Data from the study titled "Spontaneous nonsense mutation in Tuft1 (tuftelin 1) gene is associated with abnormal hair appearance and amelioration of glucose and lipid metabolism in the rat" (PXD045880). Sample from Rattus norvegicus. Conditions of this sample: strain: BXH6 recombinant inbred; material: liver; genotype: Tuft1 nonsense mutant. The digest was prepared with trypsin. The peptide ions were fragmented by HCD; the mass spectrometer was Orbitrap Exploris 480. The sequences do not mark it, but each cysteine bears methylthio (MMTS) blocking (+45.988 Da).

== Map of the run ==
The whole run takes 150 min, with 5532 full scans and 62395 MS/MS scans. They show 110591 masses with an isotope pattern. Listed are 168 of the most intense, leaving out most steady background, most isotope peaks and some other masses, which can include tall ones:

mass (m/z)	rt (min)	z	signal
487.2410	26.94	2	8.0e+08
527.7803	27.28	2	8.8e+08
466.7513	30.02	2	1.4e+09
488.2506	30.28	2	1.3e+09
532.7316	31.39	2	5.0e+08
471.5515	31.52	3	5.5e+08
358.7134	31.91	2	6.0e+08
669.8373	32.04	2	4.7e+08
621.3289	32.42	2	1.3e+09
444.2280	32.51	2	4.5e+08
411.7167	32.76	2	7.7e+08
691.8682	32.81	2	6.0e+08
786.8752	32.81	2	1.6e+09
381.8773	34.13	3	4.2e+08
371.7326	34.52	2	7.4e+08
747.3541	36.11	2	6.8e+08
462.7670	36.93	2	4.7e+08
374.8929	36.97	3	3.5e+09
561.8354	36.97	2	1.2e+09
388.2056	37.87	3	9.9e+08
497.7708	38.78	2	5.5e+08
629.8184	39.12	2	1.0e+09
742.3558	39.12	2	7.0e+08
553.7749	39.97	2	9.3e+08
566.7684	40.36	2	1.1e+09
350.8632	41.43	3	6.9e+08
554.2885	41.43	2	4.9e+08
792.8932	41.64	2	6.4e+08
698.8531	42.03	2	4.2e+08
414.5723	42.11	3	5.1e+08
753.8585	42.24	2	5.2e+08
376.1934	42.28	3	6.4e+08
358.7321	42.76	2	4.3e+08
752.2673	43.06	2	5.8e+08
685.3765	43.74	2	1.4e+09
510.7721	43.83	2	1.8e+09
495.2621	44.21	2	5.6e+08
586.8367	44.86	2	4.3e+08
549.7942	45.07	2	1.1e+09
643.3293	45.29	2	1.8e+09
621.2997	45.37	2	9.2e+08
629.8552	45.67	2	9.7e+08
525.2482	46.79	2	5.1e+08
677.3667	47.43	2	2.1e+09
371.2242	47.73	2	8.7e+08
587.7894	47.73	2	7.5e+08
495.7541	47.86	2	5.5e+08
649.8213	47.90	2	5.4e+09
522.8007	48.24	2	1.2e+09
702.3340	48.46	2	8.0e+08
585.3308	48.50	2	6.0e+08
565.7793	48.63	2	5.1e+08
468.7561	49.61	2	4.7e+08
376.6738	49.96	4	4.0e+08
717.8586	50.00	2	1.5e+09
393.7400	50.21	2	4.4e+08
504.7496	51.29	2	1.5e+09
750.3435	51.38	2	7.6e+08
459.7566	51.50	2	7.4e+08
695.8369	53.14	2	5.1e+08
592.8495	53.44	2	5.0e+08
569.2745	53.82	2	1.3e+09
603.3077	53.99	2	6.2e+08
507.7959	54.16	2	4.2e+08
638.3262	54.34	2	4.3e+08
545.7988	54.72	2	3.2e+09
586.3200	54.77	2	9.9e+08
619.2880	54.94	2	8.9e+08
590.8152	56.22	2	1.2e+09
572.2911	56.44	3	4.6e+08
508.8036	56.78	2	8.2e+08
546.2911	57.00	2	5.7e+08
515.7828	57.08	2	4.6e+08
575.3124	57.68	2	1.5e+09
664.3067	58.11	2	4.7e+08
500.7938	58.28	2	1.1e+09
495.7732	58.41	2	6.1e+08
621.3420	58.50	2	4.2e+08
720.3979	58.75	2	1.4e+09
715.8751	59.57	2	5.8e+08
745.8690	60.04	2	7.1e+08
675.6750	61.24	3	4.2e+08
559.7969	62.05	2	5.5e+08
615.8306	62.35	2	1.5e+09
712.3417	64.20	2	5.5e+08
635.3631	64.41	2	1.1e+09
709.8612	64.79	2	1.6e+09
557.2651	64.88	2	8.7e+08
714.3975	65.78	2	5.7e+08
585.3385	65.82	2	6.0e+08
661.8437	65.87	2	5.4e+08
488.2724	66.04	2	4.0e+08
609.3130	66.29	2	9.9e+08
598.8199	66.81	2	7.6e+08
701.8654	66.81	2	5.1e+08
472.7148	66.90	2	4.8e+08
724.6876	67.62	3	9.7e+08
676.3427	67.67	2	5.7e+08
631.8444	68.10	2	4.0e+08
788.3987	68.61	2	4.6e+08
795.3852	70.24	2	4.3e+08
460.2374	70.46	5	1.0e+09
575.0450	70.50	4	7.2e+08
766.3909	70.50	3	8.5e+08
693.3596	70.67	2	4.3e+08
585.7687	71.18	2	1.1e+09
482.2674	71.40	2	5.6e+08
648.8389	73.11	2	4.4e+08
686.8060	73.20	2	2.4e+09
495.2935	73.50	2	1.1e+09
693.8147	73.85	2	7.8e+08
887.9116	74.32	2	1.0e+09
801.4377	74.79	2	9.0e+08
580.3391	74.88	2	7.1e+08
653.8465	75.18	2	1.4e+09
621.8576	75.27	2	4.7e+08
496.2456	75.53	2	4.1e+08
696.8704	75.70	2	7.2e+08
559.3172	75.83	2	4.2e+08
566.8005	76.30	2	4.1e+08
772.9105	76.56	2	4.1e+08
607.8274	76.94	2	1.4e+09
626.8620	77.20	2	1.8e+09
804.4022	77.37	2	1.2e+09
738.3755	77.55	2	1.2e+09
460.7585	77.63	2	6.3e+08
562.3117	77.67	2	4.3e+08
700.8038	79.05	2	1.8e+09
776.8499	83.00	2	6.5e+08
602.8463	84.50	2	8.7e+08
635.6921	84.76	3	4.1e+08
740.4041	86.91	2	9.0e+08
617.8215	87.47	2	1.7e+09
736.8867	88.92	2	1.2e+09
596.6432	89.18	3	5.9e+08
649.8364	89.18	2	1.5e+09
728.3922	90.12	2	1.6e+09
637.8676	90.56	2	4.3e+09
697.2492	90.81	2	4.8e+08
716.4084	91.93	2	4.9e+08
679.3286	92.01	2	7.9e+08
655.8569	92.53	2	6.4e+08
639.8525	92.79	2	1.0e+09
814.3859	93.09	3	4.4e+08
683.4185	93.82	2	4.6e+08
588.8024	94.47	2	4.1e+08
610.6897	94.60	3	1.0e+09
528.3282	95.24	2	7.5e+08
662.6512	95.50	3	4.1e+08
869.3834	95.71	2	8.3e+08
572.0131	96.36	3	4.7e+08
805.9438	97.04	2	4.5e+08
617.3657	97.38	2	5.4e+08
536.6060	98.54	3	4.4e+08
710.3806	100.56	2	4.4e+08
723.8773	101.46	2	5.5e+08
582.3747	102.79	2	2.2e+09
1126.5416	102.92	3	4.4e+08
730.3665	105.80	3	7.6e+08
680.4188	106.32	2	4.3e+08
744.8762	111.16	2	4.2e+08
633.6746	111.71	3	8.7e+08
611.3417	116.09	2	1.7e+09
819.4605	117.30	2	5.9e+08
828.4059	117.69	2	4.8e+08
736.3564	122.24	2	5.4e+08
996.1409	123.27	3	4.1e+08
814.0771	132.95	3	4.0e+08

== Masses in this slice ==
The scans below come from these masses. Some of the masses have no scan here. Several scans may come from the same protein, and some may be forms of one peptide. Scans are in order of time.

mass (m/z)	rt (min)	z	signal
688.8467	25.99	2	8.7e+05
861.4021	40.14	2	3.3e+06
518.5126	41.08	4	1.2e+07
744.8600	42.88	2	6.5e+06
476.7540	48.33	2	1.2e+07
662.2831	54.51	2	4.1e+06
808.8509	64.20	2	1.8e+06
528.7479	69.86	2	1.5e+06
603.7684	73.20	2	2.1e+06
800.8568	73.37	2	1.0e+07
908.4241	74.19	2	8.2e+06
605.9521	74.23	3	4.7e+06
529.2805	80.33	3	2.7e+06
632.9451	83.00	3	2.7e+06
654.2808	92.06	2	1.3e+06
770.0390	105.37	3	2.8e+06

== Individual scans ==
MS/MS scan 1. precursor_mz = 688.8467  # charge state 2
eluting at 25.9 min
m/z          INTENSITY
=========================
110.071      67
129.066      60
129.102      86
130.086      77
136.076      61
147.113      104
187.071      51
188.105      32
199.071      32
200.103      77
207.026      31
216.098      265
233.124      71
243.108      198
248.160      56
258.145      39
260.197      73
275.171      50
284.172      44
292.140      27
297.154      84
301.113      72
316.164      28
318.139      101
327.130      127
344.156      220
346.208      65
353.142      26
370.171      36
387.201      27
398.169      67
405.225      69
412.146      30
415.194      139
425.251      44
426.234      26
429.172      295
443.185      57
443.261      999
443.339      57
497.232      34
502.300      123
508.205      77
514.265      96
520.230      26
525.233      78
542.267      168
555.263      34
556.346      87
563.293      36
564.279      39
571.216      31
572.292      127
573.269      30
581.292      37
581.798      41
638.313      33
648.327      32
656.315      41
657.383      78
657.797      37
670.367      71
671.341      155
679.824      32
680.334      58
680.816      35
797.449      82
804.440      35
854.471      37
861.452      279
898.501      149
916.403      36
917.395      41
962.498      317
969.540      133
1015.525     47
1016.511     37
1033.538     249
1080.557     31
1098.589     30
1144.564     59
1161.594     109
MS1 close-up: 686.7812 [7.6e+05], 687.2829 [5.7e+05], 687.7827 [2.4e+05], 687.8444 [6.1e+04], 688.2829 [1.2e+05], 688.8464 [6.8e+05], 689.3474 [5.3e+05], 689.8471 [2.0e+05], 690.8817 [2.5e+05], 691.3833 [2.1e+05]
Fragment matches: 147.11 y1 +K | 275.17 y2 +Q | 346.21 y3 +A | 443.26 y4 +P | 556.35 y5 +L | 657.38 y6 +T | 804.44 y7 +M(ox) | 861.45 y8 +G | 962.50 y9 +T | 1033.54 y10 +A | 1161.59 y11 +Q | 581.29 y11^2+ | 638.31 y12^2+ +N | 216.10 b2 +TN | 344.16 b3 +Q | 415.19 b4 +A | 573.27 b6 +TG | 129.10 y1-H2O | 130.09 y1-NH3 | 258.15 y2-NH3 | 425.25 y4-H2O | 426.23 y4-NH3 | 797.45 y8-CH4SO | 898.50 y9-CH4SO | 969.54 y10-CH4SO | 1015.53 y10-H2O | 1016.51 y10-NH3 | 1144.56 y11-NH3 | 572.29 y11-H2O^2+ | 199.07 b2-NH3 | 327.13 b3-NH3 | 398.17 b4-NH3 | 917.40 b9-NH3 | 188.11 a2 | 316.16 a3 | 387.20 a4 | 680.33 parent-NH3^2+ | 200.10 int QA | 243.11 int NQ | 297.15 int PAQ | 581.80 y11^2+ M+1
Top candidate: TNQATGM(ox)TLPAQK
Estimated probability: 99%
Protein: RNA helicase (Rig1, A0A8I6GKW7)

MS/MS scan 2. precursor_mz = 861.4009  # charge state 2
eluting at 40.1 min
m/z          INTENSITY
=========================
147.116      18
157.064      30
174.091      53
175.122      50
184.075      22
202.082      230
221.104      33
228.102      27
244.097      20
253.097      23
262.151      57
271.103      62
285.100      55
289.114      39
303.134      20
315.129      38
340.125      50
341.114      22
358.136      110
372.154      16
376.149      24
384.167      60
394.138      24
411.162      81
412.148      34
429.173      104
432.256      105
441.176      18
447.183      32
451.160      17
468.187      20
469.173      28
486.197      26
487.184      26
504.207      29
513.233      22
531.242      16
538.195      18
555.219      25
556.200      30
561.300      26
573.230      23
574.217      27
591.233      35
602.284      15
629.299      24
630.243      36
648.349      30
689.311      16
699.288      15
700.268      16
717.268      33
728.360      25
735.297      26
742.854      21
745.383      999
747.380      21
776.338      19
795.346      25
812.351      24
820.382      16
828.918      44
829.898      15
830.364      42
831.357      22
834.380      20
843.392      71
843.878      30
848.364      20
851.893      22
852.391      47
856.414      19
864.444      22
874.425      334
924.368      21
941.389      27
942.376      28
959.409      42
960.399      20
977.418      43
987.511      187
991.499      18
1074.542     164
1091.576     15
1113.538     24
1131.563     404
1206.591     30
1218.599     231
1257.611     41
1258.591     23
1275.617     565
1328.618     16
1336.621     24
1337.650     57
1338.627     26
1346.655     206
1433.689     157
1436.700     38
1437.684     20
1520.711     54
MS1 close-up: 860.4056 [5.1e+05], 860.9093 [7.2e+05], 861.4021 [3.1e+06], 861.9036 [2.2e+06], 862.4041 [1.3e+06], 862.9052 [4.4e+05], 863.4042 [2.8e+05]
Fragment matches: 262.15 y2 +SR | 432.26 y4 +GL | 561.30 y5 +E | 745.38 y7 +PS | 874.43 y8 +E | 987.51 y9 +L | 1074.54 y10 +S | 1131.56 y11 +G | 1218.60 y12 +S | 1275.62 y13 +G | 1346.66 y14 +A | 1433.69 y15 +S | 1520.71 y16 +S | 202.08 b2 +NS | 289.11 b3 +S | 376.15 b4 +S | 447.18 b5 +A | 504.21 b6 +G | 591.23 b7 +S | 735.30 b9 +GS | 977.42 b11 +LE | 728.36 y7-NH3 | 856.41 y8-H2O | 1257.61 y13-H2O | 1258.59 y13-NH3 | 271.10 b3-H2O | 358.14 b4-H2O | 429.17 b5-H2O | 486.20 b6-H2O | 487.18 b6-NH3 | 573.23 b7-H2O | 574.22 b7-NH3 | 630.24 b8-H2O | 830.36 b10-H2O | 831.36 b10-NH3 | 959.41 b11-H2O | 960.40 b11-NH3 | 852.39 parent-H2O^2+
Top candidate: NSSSAGSGSLEPSEGLSR
Estimated probability: 99%
Protein: DDB1- and CUL4-associated factor 11 (Dcaf11, Q5M9G8)

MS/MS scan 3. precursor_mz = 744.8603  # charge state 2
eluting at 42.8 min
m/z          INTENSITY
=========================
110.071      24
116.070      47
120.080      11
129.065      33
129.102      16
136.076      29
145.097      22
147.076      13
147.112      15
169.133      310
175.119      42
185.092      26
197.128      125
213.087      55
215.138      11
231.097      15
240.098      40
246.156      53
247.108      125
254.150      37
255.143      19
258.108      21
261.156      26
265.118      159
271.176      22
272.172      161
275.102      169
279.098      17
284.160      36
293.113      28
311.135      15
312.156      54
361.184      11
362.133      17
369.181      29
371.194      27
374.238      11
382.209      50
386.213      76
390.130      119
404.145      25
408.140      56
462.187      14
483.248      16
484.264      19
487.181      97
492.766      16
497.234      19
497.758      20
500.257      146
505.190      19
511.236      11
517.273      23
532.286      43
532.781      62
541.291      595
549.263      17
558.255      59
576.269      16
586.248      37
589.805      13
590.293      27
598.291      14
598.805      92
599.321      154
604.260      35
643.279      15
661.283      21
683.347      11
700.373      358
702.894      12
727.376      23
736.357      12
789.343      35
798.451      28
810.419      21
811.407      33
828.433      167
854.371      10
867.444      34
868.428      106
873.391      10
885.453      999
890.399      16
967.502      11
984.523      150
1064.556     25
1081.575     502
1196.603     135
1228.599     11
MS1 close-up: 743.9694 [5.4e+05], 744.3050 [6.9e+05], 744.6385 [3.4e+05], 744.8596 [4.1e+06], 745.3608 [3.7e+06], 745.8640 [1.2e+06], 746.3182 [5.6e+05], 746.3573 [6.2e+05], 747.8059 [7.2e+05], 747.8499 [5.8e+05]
Fragment matches: 175.12 y1 +R | 272.17 y2 +P | 386.21 y3 +N | 500.26 y4 +N | 599.32 y5 +V | 700.37 y6 +T | 828.43 y7 +Q | 885.45 y8 +G | 984.52 y9 +V | 492.77 y9^2+ | 1081.58 y10 +P | 541.29 y10^2+ | 1196.60 y11 +D | 598.81 y11^2+ | 293.11 b2 +EY | 408.14 b3 +D | 505.19 b4 +P | 604.26 b5 +V | 661.28 b6 +G | 789.34 b7 +Q | 255.14 y2-NH3 | 683.35 y6-NH3 | 810.42 y7-H2O | 811.41 y7-NH3 | 867.44 y8-H2O | 868.43 y8-NH3 | 967.50 y9-NH3 | 1064.56 y10-NH3 | 532.29 y10-H2O^2+ | 532.78 y10-NH3^2+ | 589.81 y11-H2O^2+ | 590.29 y11-NH3^2+ | 275.10 b2-H2O | 390.13 b3-H2O | 487.18 b4-H2O | 586.25 b5-H2O | 265.12 a2 | 576.27 a5 | 169.13 int PV-CO | 185.09 int DP-CO | 197.13 int PV | 213.09 int DP | 254.15 int PVG | 279.10 int YD | 312.16 int DPV | 382.21 int PVGQ | 136.08 immonium Y
Top candidate: EYDPVGQTVNNPR
Estimated probability: 99%
Protein: Exportin-2 (Cse1l, A0ABK0L107)

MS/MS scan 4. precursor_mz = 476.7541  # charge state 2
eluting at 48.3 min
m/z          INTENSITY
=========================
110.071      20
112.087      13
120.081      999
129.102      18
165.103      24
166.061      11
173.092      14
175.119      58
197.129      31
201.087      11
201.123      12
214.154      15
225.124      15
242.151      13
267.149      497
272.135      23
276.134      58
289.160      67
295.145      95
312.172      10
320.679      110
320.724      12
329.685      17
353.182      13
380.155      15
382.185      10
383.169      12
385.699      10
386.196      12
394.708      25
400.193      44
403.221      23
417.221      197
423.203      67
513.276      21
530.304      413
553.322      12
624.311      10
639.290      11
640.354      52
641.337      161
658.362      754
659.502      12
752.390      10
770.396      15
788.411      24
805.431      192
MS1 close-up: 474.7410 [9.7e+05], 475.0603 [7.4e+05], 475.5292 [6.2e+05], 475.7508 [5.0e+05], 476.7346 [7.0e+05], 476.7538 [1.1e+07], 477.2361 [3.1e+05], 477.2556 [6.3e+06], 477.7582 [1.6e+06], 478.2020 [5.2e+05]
Fragment matches: 175.12 y1 +R | 289.16 y2 +N | 417.22 y3 +Q | 530.30 y4 +I | 658.36 y5 +Q | 329.69 y5^2+ | 805.43 y6 +F | 403.22 y6^2+ | 295.15 b2 +FF | 423.20 b3 +Q | 272.14 y2-NH3 | 400.19 y3-NH3 | 513.28 y4-NH3 | 641.34 y5-NH3 | 788.41 y6-NH3 | 394.71 y6-NH3^2+ | 267.15 a2 | 214.15 int QI-CO | 242.15 int QI | 276.13 int FQ | 112.09 immonium R-NH3 | 120.08 immonium F
Top candidate: FFQIQNR
Estimated probability: 99%
Protein: RNA helicase (Rig1, A0A8I6GKW7)

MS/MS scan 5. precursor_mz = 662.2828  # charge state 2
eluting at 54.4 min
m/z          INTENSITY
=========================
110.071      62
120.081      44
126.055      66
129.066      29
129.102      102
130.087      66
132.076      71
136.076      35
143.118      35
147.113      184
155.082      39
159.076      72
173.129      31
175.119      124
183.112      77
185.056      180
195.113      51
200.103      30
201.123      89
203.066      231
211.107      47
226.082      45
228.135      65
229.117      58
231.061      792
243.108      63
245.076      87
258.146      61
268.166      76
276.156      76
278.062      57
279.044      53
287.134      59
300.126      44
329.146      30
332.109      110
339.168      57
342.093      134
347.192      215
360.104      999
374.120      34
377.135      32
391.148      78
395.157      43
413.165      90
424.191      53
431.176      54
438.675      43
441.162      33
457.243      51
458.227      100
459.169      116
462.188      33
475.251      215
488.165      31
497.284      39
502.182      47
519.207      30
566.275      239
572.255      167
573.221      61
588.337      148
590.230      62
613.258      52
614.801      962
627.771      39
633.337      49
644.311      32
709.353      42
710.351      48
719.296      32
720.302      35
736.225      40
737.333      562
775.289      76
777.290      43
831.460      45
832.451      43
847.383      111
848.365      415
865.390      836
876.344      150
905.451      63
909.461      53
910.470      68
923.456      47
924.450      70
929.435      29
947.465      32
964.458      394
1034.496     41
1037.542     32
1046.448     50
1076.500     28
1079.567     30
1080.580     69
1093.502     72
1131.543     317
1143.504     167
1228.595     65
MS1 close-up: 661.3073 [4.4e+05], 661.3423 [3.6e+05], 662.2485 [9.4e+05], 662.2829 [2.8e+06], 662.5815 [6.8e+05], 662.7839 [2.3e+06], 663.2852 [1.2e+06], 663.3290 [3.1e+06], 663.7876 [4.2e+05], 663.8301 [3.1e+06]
Fragment matches: 147.11 y1 +K | 276.16 y2 +E | 347.19 y3 +A | 475.25 y4 +Q | 588.34 y5 +I | 737.33 y6 +C | 865.39 y7 +Q | 964.46 y8 +V | 1093.50 y9 +E | 231.06 b2 +DD | 360.10 b3 +E | 459.17 b4 +V | 736.23 b6 +QC | 129.10 y1-H2O | 130.09 y1-NH3 | 258.15 y2-H2O | 457.24 y4-H2O | 458.23 y4-NH3 | 720.30 y6-NH3 | 847.38 y7-H2O | 848.37 y7-NH3 | 424.19 y7-H2O^2+ | 342.09 b3-H2O | 441.16 b4-H2O | 203.07 a2 | 332.11 a3 | 431.18 a4 | 200.10 int QA | 201.12 int EV-CO | 211.11 int EV-H2O | 228.14 int VQ | 229.12 int EV | 245.08 int DE | 278.06 int QC | 329.15 int QAE | 391.15 int QCI | 519.21 int QCIQ
Top candidate: DDEVQCIQAEK
Estimated probability: 99%
Protein: RNA helicase (Rig1, A0A8I6GKW7)

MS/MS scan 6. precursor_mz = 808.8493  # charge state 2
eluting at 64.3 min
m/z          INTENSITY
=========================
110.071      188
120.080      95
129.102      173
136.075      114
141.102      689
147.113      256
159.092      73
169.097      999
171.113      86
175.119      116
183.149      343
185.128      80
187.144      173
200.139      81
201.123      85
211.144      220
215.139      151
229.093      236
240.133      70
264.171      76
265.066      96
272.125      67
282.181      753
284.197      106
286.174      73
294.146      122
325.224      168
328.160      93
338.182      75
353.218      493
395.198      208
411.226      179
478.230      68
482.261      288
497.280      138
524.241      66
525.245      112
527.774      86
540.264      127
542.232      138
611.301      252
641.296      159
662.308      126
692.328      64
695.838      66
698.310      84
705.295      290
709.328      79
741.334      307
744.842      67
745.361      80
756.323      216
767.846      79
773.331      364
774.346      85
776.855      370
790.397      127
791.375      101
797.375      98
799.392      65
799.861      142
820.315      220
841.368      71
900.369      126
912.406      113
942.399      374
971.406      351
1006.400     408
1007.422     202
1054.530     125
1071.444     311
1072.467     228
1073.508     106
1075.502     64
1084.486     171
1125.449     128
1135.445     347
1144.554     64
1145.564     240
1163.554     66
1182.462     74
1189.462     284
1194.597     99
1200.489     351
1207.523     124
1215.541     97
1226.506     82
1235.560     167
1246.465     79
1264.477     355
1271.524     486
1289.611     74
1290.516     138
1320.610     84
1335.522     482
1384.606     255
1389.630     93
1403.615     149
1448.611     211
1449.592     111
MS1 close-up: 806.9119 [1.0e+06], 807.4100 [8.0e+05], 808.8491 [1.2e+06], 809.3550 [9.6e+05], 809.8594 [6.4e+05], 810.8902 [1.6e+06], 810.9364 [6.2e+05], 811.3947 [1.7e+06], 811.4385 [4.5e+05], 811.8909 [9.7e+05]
Fragment matches: 147.11 y1 +K | 294.15 y2 +M(ox) | 395.20 y3 +T | 542.23 y4 +M(ox) | 705.30 y5 +Y | 820.32 y6 +D | 1006.40 y7 +W | 1135.45 y8 +E | 1264.48 y9 +E | 1335.52 y10 +A | 1448.61 y11 +L | 773.33 y12^2+ +P | 169.10 b2 +AP | 282.18 b3 +L | 353.22 b4 +A | 482.26 b5 +E | 611.30 b6 +E | 797.38 b7 +W | 912.41 b8 +D | 129.10 y1-H2O | 478.23 y4-CH4SO | 641.30 y5-CH4SO | 756.32 y6-CH4SO | 942.40 y7-CH4SO | 1071.44 y8-CH4SO | 1200.49 y9-CH4SO | 1246.47 y9-H2O | 1271.52 y10-CH4SO | 1384.61 y11-CH4SO | 741.33 y12-CH4SO^2+ | 264.17 b3-H2O | 141.10 a2 | 325.22 a4 | 776.86 parent-CH4SO^2+ | 183.15 int PL-CO | 185.13 int LA | 211.14 int PL | 411.23 int PLAE | 540.26 int PLAEE | 136.08 immonium Y | 159.09 immonium W
Top candidate: APLAEEWDYM(ox)TM(ox)K
Estimated probability: 99%
Protein: Amine oxidase [flavin-containing] B (Maob, P19643)
Likely interfering peptide: TLSTMIASDTSGDYR (2+, m/z 809.38): 175.12 y1 | 215.14 b2 | 338.18 y2 | 698.31 y6 | 900.37 y8 | 971.41 y9 | 1084.49 y10 | 1403.62 y13

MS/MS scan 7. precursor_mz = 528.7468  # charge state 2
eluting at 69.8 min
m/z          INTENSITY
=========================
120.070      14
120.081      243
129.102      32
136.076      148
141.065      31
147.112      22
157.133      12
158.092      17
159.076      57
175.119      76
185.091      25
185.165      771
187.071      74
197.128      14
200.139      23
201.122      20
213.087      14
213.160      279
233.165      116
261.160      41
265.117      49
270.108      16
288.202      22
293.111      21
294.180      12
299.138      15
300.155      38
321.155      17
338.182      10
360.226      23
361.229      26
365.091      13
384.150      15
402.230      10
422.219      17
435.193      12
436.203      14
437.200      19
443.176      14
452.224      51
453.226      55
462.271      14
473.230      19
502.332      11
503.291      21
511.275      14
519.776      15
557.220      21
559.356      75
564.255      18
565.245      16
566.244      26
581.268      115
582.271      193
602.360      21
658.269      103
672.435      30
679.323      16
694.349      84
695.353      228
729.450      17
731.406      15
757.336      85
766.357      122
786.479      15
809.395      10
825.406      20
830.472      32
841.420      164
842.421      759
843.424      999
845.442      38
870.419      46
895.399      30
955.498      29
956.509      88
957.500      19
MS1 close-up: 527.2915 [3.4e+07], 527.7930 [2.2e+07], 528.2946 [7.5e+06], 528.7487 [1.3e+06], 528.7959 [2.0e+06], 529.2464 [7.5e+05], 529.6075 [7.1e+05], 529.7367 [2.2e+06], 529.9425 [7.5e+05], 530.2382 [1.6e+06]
Fragment matches: 147.11 y1 +K | 294.18 y2 +F | 443.18 y3 +C | 557.22 y4 +N | 658.27 y5 +T | 757.34 y6 +V | 870.42 y7 +L | 187.07 b2 +GE | 300.16 b3 +L | 129.10 y1-H2O | 159.08 a2 | 120.08 immonium F
Top candidate: GELVTNCFK
Estimated probability: 90%
Protein: Cullin-1 (Cul1, A0A8I5Y0H0)
Likely interfering peptide: VIFLENYR (2+, m/z 527.29): 175.12 y1 | 213.16 b2 | 338.18 y2 | 360.23 b3 | 452.22 y3 | 581.27 y4 | 694.35 y5 | 841.42 y6

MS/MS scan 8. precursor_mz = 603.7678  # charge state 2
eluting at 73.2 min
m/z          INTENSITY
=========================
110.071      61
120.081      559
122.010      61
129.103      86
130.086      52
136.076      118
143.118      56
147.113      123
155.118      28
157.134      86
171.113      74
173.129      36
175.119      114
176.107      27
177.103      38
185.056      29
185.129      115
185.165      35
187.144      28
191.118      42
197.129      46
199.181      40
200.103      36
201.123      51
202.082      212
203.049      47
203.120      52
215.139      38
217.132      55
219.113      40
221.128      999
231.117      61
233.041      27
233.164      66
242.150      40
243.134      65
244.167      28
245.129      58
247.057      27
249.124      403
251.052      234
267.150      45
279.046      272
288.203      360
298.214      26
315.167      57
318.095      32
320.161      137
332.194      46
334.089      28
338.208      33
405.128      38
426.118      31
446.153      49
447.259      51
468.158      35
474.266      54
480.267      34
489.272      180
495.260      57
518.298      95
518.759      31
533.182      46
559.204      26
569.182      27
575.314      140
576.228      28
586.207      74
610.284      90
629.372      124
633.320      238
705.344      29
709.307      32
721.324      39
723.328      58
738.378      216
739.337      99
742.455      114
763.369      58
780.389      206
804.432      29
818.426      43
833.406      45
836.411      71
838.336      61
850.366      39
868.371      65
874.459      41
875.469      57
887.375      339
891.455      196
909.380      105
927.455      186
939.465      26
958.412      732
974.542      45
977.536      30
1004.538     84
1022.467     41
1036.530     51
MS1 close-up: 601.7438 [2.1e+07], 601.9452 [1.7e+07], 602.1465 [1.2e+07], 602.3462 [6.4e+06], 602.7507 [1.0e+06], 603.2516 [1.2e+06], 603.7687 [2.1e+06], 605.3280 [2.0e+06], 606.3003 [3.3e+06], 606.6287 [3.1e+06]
Fragment matches: 175.12 y1 +R | 288.20 y2 +I | 474.27 y4 +AD | 575.31 y5 +T | 738.38 y6 +Y | 887.38 y7 +C | 958.41 y8 +A | 249.12 b2 +TF | 320.16 b3 +A | 221.13 a2 | 191.12 int FA-CO | 219.11 int FA | 120.08 immonium F | 136.08 immonium Y
Top candidate: TFACYTADIR
Estimated probability: 99%
Protein: RNA helicase (Rig1, A0A8I6GKW7)
Likely interfering peptide: VAAFLDDLSQK (2+, m/z 603.82): 147.11 y1 | 171.11 b2 | 242.15 b3 | 705.34 y6 | 818.43 y7 | 1036.53 y9

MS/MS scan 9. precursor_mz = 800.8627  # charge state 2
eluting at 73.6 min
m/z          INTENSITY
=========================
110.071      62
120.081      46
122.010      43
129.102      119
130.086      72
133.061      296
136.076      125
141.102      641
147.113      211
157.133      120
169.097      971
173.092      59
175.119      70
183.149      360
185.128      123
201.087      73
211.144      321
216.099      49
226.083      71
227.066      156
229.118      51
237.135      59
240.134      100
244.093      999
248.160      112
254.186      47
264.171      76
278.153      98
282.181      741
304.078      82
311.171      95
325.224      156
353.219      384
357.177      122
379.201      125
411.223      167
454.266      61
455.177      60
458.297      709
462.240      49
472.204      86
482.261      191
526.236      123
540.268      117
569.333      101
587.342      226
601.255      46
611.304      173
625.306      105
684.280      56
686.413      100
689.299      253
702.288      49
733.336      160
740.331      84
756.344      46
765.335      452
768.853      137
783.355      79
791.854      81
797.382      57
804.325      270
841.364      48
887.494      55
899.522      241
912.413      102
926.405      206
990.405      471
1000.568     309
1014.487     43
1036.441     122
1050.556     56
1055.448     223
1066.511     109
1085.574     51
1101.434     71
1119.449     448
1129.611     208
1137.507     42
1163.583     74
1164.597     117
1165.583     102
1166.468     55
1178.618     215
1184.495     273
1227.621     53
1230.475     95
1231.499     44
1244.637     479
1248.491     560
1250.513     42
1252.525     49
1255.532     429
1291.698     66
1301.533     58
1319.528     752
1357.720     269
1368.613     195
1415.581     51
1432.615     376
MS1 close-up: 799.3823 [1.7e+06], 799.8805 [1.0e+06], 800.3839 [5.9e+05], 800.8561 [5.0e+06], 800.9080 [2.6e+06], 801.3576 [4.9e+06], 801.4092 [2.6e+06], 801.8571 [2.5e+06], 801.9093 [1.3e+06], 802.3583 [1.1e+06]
Relative to scan 6, this peptide measures about 15.97 Da lighter. Shared peaks include that scan's b2, b3, b4, b5, b6, b7, b8 and y1. Shifted by that mass: that scan's y6 to 804.33, y7 to 990.41, y8 to 1119.45, y9 to 1248.49, y10 to 1319.53.
Fragment matches: 147.11 y1 +K | 278.15 y2 +M | 379.20 y3 +T | 526.24 y4 +M(ox) | 689.30 y5 +Y | 804.33 y6 +D | 990.41 y7 +W | 1119.45 y8 +E | 1248.49 y9 +E | 1319.53 y10 +A | 1432.62 y11 +L | 765.34 y12^2+ +P | 169.10 b2 +AP | 282.18 b3 +L | 353.22 b4 +A | 482.26 b5 +E | 611.30 b6 +E | 797.38 b7 +W | 912.41 b8 +D | 129.10 y1-H2O | 130.09 y1-NH3 | 462.24 y4-CH4SO | 625.31 y5-CH4SO | 740.33 y6-CH4SO | 926.41 y7-CH4SO | 1055.45 y8-CH4SO | 1101.43 y8-H2O | 1184.50 y9-CH4SO | 1230.48 y9-H2O | 1255.53 y10-CH4SO | 1368.61 y11-CH4SO | 1415.58 y11-NH3 | 733.34 y12-CH4SO^2+ | 264.17 b3-H2O | 141.10 a2 | 254.19 a3 | 325.22 a4 | 454.27 a5 | 768.85 parent-CH4SO^2+ | 791.85 parent-H2O^2+ | 157.13 int LA-CO | 173.09 int AE-CO | 183.15 int PL-CO | 185.13 int LA | 201.09 int AE | 211.14 int PL | 411.22 int PLAE | 540.27 int PLAEE | 136.08 immonium Y
Top candidate: APLAEEWDYM(ox)TMK
Estimated probability: 90%
Protein: Amine oxidase [flavin-containing] B (Maob, P19643)

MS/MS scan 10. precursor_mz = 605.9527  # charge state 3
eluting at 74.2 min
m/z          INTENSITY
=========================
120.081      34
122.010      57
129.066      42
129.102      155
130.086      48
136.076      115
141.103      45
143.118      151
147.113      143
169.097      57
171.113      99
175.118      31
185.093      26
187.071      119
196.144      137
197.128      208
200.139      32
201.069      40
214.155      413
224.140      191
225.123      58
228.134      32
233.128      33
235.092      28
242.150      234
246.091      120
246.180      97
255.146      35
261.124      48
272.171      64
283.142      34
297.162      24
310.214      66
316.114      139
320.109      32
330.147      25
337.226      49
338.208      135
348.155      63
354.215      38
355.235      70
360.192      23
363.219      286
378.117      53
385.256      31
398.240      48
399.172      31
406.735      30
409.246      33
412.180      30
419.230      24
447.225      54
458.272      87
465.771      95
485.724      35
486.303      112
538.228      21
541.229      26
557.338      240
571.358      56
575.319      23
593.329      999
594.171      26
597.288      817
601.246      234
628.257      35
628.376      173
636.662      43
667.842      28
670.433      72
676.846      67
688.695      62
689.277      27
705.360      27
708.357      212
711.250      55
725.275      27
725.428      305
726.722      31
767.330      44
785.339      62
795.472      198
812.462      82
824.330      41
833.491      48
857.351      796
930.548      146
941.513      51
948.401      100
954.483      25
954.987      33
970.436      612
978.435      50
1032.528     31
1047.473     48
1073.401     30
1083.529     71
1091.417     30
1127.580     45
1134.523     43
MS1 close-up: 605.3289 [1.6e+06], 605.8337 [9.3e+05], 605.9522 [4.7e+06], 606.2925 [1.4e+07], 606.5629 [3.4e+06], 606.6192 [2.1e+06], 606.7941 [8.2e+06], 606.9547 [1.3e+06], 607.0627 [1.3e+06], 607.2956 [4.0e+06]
Fragment matches: 175.12 y1 +R | 272.17 y2 +P | 385.26 y3 +L | 486.30 y4 +T | 557.34 y5 +A | 628.38 y6 +A | 725.43 y7 +P | 363.22 y7^2+ | 812.46 y8 +S | 406.74 y8^2+ | 941.51 y9 +E | 1127.58 y11 +GE | 676.85 y14^2+ +PGA | 705.36 y15^2+ +G | 171.11 b2 +GL | 320.11 b3 +C | 689.28 b8 | 1091.42 b12 | 255.15 y2-NH3 | 354.22 y7-H2O^2+ | 667.84 y14-H2O^2+ | 1073.40 b12-H2O | 143.12 a2
Top candidate: GLCSGPGAGEESPAATLPR
Estimated probability: 99%
Protein: Membrane-associated progesterone receptor component 2 (Pgrmc2, Q5XIU9)
Likely interfering peptide: QLICDPSYVK (2+, m/z 606.29): 147.11 y1 | 242.15 b2 | 246.18 y2 | 355.24 b3 | 409.25 y3 | 593.33 y5 | 708.36 y6 | 857.35 y7 | 970.44 y8

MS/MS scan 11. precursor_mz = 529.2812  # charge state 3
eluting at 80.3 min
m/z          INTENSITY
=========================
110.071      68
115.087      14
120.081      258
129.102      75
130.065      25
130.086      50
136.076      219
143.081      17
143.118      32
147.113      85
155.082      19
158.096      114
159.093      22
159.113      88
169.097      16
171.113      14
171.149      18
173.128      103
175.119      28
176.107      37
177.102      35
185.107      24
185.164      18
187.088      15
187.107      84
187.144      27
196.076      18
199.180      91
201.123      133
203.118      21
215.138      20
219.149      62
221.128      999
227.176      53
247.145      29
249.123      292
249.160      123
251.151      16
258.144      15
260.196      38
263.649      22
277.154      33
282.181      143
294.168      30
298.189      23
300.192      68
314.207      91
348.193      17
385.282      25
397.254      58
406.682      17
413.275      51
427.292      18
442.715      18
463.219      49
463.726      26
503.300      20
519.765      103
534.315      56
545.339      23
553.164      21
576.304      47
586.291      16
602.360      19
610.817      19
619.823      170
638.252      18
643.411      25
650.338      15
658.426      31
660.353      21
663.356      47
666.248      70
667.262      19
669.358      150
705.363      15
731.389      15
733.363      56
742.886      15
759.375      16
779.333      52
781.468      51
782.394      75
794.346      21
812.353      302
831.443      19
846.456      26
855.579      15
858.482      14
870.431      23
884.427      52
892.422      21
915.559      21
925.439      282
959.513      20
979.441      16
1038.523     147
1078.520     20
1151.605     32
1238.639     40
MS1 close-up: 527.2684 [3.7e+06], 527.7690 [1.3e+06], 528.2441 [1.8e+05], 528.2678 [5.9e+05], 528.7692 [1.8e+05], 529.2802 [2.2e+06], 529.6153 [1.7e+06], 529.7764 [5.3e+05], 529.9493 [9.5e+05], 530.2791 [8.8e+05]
Fragment matches: 147.11 y1 +K | 260.20 y2 +L | 397.25 y3 +H | 534.32 y4 +H | 663.36 y5 +E | 812.35 y6 +C | 406.68 y6^2+ | 925.44 y7 +I | 463.22 y7^2+ | 1038.52 y8 +L | 519.77 y8^2+ | 1151.61 y9 +L | 576.30 y9^2+ | 1238.64 y10 +S | 619.82 y10^2+ | 669.36 y11^2+ +V | 742.89 y12^2+ +F | 249.12 b2 +TF | 348.19 b3 +V | 129.10 y1-H2O | 130.09 y1-NH3 | 794.35 y6-H2O | 610.82 y10-H2O^2+ | 660.35 y11-H2O^2+ | 586.29 b10-H2O^2+ | 221.13 a2 | 159.11 int VS-CO | 169.10 int VS-H2O | 173.13 int SL-CO | 187.11 int VS | 199.18 int LL-CO | 201.12 int SL | 219.15 int FV-CO | 227.18 int LL | 247.15 int FV | 251.15 int HL | 282.18 int VSL-H2O | 300.19 int VSL | 314.21 int SLL | 413.28 int VSLL | 427.29 int SLLI | 553.16 int CEHH | 110.07 immonium H | 120.08 immonium F
Top candidate: TFVSLLICEHHLK
Estimated probability: 99%
Protein: RNA helicase (Rig1, A0A8I6GKW7)

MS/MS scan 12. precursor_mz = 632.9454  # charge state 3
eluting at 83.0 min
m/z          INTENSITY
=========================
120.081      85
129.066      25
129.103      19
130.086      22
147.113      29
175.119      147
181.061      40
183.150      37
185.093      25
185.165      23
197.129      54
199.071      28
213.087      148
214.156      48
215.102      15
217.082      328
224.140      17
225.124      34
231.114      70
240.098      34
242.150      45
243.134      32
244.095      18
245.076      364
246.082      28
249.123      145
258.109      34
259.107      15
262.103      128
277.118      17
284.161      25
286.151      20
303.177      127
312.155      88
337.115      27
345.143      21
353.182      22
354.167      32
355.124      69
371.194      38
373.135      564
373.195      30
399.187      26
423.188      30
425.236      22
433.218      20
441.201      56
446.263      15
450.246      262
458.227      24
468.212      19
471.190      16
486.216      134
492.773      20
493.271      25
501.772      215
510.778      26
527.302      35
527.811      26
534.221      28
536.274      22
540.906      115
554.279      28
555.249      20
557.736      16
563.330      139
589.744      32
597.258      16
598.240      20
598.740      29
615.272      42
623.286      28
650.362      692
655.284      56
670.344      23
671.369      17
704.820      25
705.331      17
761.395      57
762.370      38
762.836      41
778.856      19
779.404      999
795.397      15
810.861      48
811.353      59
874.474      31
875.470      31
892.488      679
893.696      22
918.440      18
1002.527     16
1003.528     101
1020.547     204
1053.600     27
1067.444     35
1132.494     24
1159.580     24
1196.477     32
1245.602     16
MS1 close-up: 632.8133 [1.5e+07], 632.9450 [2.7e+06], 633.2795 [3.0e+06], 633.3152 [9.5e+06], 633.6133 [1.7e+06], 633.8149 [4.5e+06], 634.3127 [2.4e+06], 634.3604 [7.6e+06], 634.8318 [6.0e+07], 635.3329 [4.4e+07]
Fragment matches: 147.11 y1 +K | 446.26 y4 +AVE | 670.34 y6 +SH | 918.44 y8 +TM(ox) | 1067.44 y9 +C | 534.22 y9^2+ | 1196.48 y10 +E | 598.74 y10^2+ | 655.28 y11^2+ +L | 704.82 y12^2+ +V | 810.86 y14^2+ +PD | 540.91 y14^3+ | 277.12 b2 +EF | 811.35 b14^2+ | 129.10 y1-H2O | 130.09 y1-NH3 | 589.74 y10-H2O^2+ | 623.29 y11-CH4SO^2+ | 778.86 y14-CH4SO^2+ | 259.11 b2-H2O | 471.19 b4-H2O | 249.12 a2 | 120.08 immonium F
Top candidate: EFPDVLECTM(ox)SHAVEK
Estimated probability: 90%
Protein: Glutamate--cysteine ligase regulatory subunit (Gclm, P48508)
Likely interfering peptide: DEQLESLFQR (2+, m/z 632.81): 175.12 y1 | 245.08 b2 | 303.18 y2 | 373.14 b3 | 450.25 y3 | 563.33 y4 | 650.36 y5 | 779.40 y6 | 892.49 y7 | 1020.55 y8

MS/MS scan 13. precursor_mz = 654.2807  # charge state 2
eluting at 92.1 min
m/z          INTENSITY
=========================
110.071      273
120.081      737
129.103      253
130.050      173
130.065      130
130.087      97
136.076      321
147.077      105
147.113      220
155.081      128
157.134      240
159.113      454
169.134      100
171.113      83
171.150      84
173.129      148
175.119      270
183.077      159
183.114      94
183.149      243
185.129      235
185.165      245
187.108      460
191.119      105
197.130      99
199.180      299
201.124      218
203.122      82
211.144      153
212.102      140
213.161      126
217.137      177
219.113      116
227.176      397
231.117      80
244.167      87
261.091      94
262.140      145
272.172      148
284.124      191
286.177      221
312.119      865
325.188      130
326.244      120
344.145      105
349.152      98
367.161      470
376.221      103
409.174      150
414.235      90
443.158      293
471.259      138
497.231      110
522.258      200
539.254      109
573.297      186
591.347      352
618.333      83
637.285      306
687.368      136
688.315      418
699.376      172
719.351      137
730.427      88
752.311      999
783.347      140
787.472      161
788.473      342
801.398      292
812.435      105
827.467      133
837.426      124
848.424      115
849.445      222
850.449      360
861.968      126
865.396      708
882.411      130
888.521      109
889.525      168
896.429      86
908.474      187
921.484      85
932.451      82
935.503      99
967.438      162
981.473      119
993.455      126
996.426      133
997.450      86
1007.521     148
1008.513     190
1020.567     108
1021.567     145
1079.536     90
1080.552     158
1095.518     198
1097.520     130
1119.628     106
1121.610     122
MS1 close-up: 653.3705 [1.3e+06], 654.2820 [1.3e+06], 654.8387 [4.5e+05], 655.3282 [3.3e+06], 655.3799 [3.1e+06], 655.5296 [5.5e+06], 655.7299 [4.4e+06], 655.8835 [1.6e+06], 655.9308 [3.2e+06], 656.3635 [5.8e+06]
Fragment matches: 147.11 y1 +K | 262.14 y2 +D | 409.17 y3 +M(ox) | 522.26 y4 +L | 637.29 y5 +D | 752.31 y6 +D | 865.40 y7 +L | 183.08 b2 +(pyro)-QA | 312.12 b3 +E | 443.16 b4 +M | 129.10 y1-H2O | 130.09 y1-NH3 | 688.32 y6-CH4SO | 801.40 y7-CH4SO | 155.08 a2 | 284.12 a3 | 344.15 int LDD
Top candidate: (pyro)-QAEMLDDLM(ox)DK
Estimated probability: 99%
Protein: Adenylate kinase 2, mitochondrial (Ak2, P29410)

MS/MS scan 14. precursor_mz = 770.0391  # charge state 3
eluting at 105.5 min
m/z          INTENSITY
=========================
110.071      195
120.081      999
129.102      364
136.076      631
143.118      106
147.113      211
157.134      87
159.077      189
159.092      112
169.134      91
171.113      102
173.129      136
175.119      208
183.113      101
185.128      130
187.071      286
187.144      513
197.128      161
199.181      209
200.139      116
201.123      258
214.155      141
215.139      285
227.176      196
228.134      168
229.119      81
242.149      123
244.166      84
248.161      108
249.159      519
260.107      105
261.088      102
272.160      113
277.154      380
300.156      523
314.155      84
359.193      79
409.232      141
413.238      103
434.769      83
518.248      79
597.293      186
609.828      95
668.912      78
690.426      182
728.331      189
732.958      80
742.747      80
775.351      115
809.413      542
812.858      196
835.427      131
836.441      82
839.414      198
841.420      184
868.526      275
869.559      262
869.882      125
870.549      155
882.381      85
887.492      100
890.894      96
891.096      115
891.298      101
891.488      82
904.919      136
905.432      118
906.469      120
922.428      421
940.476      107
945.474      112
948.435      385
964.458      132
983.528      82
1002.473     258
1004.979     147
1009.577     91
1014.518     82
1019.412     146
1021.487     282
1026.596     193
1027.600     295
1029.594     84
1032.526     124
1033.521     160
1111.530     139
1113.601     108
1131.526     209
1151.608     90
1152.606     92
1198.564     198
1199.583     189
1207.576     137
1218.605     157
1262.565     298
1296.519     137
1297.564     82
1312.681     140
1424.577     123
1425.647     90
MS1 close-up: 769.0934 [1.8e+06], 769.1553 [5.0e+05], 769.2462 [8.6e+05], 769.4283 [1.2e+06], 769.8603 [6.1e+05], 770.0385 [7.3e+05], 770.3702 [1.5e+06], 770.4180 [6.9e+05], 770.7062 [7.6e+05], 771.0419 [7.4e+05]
Fragment matches: 147.11 y1 +K | 248.16 y2 +T | 882.38 y7 | 1019.41 y8 +H | 1296.52 y10 +NY | 1424.58 y11 +Q | 812.86 y13^2+ +SI | 904.92 y15^2+ +AL | 948.44 y16^2+ +S | 1004.98 y17^2+ +L | 187.07 b2 +DA | 300.16 b3 +L | 413.24 b4 +L | 129.10 y1-H2O | 359.19 y3-H2O | 159.08 a2 | 272.16 a3 | 110.07 immonium H | 136.08 immonium Y
Top candidate: DALLSALSIQNYHLECNETK
Estimated probability: 99%
Protein: Spectrin beta chain (Sptbn1, A6JQC5)

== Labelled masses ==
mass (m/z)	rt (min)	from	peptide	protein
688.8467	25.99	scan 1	TNQATGM(ox)TLPAQK	Rig1
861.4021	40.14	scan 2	NSSSAGSGSLEPSEGLSR	Dcaf11
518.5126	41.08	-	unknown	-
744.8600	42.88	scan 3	EYDPVGQTVNNPR	Cse1l
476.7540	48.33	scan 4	FFQIQNR	Rig1
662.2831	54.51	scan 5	DDEVQCIQAEK	Rig1
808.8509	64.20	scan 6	APLAEEWDYM(ox)TM(ox)K	Maob
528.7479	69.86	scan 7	GELVTNCFK	Cul1
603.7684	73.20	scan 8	TFACYTADIR	Rig1
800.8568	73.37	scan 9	APLAEEWDYM(ox)TMK	Maob
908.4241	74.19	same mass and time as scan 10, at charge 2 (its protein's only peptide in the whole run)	GLCSGPGAGEESPAATLPR	Pgrmc2 (rests on one peptide)
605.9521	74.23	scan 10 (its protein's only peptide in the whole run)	GLCSGPGAGEESPAATLPR	Pgrmc2 (rests on one peptide)
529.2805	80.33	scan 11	TFVSLLICEHHLK	Rig1
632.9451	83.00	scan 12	EFPDVLECTM(ox)SHAVEK	Gclm
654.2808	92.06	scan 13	(pyro)-QAEMLDDLM(ox)DK	Ak2
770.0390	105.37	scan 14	DALLSALSIQNYHLECNETK	Sptbn1

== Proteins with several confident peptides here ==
- Scans 1, 4, 5, 8 and 11: 5 peptides of RNA helicase (Rig1, A0A8I6GKW7). These scans cover residues 35-45, 272-284, 497-503, 668-680 and 816-825 of its 926 residues.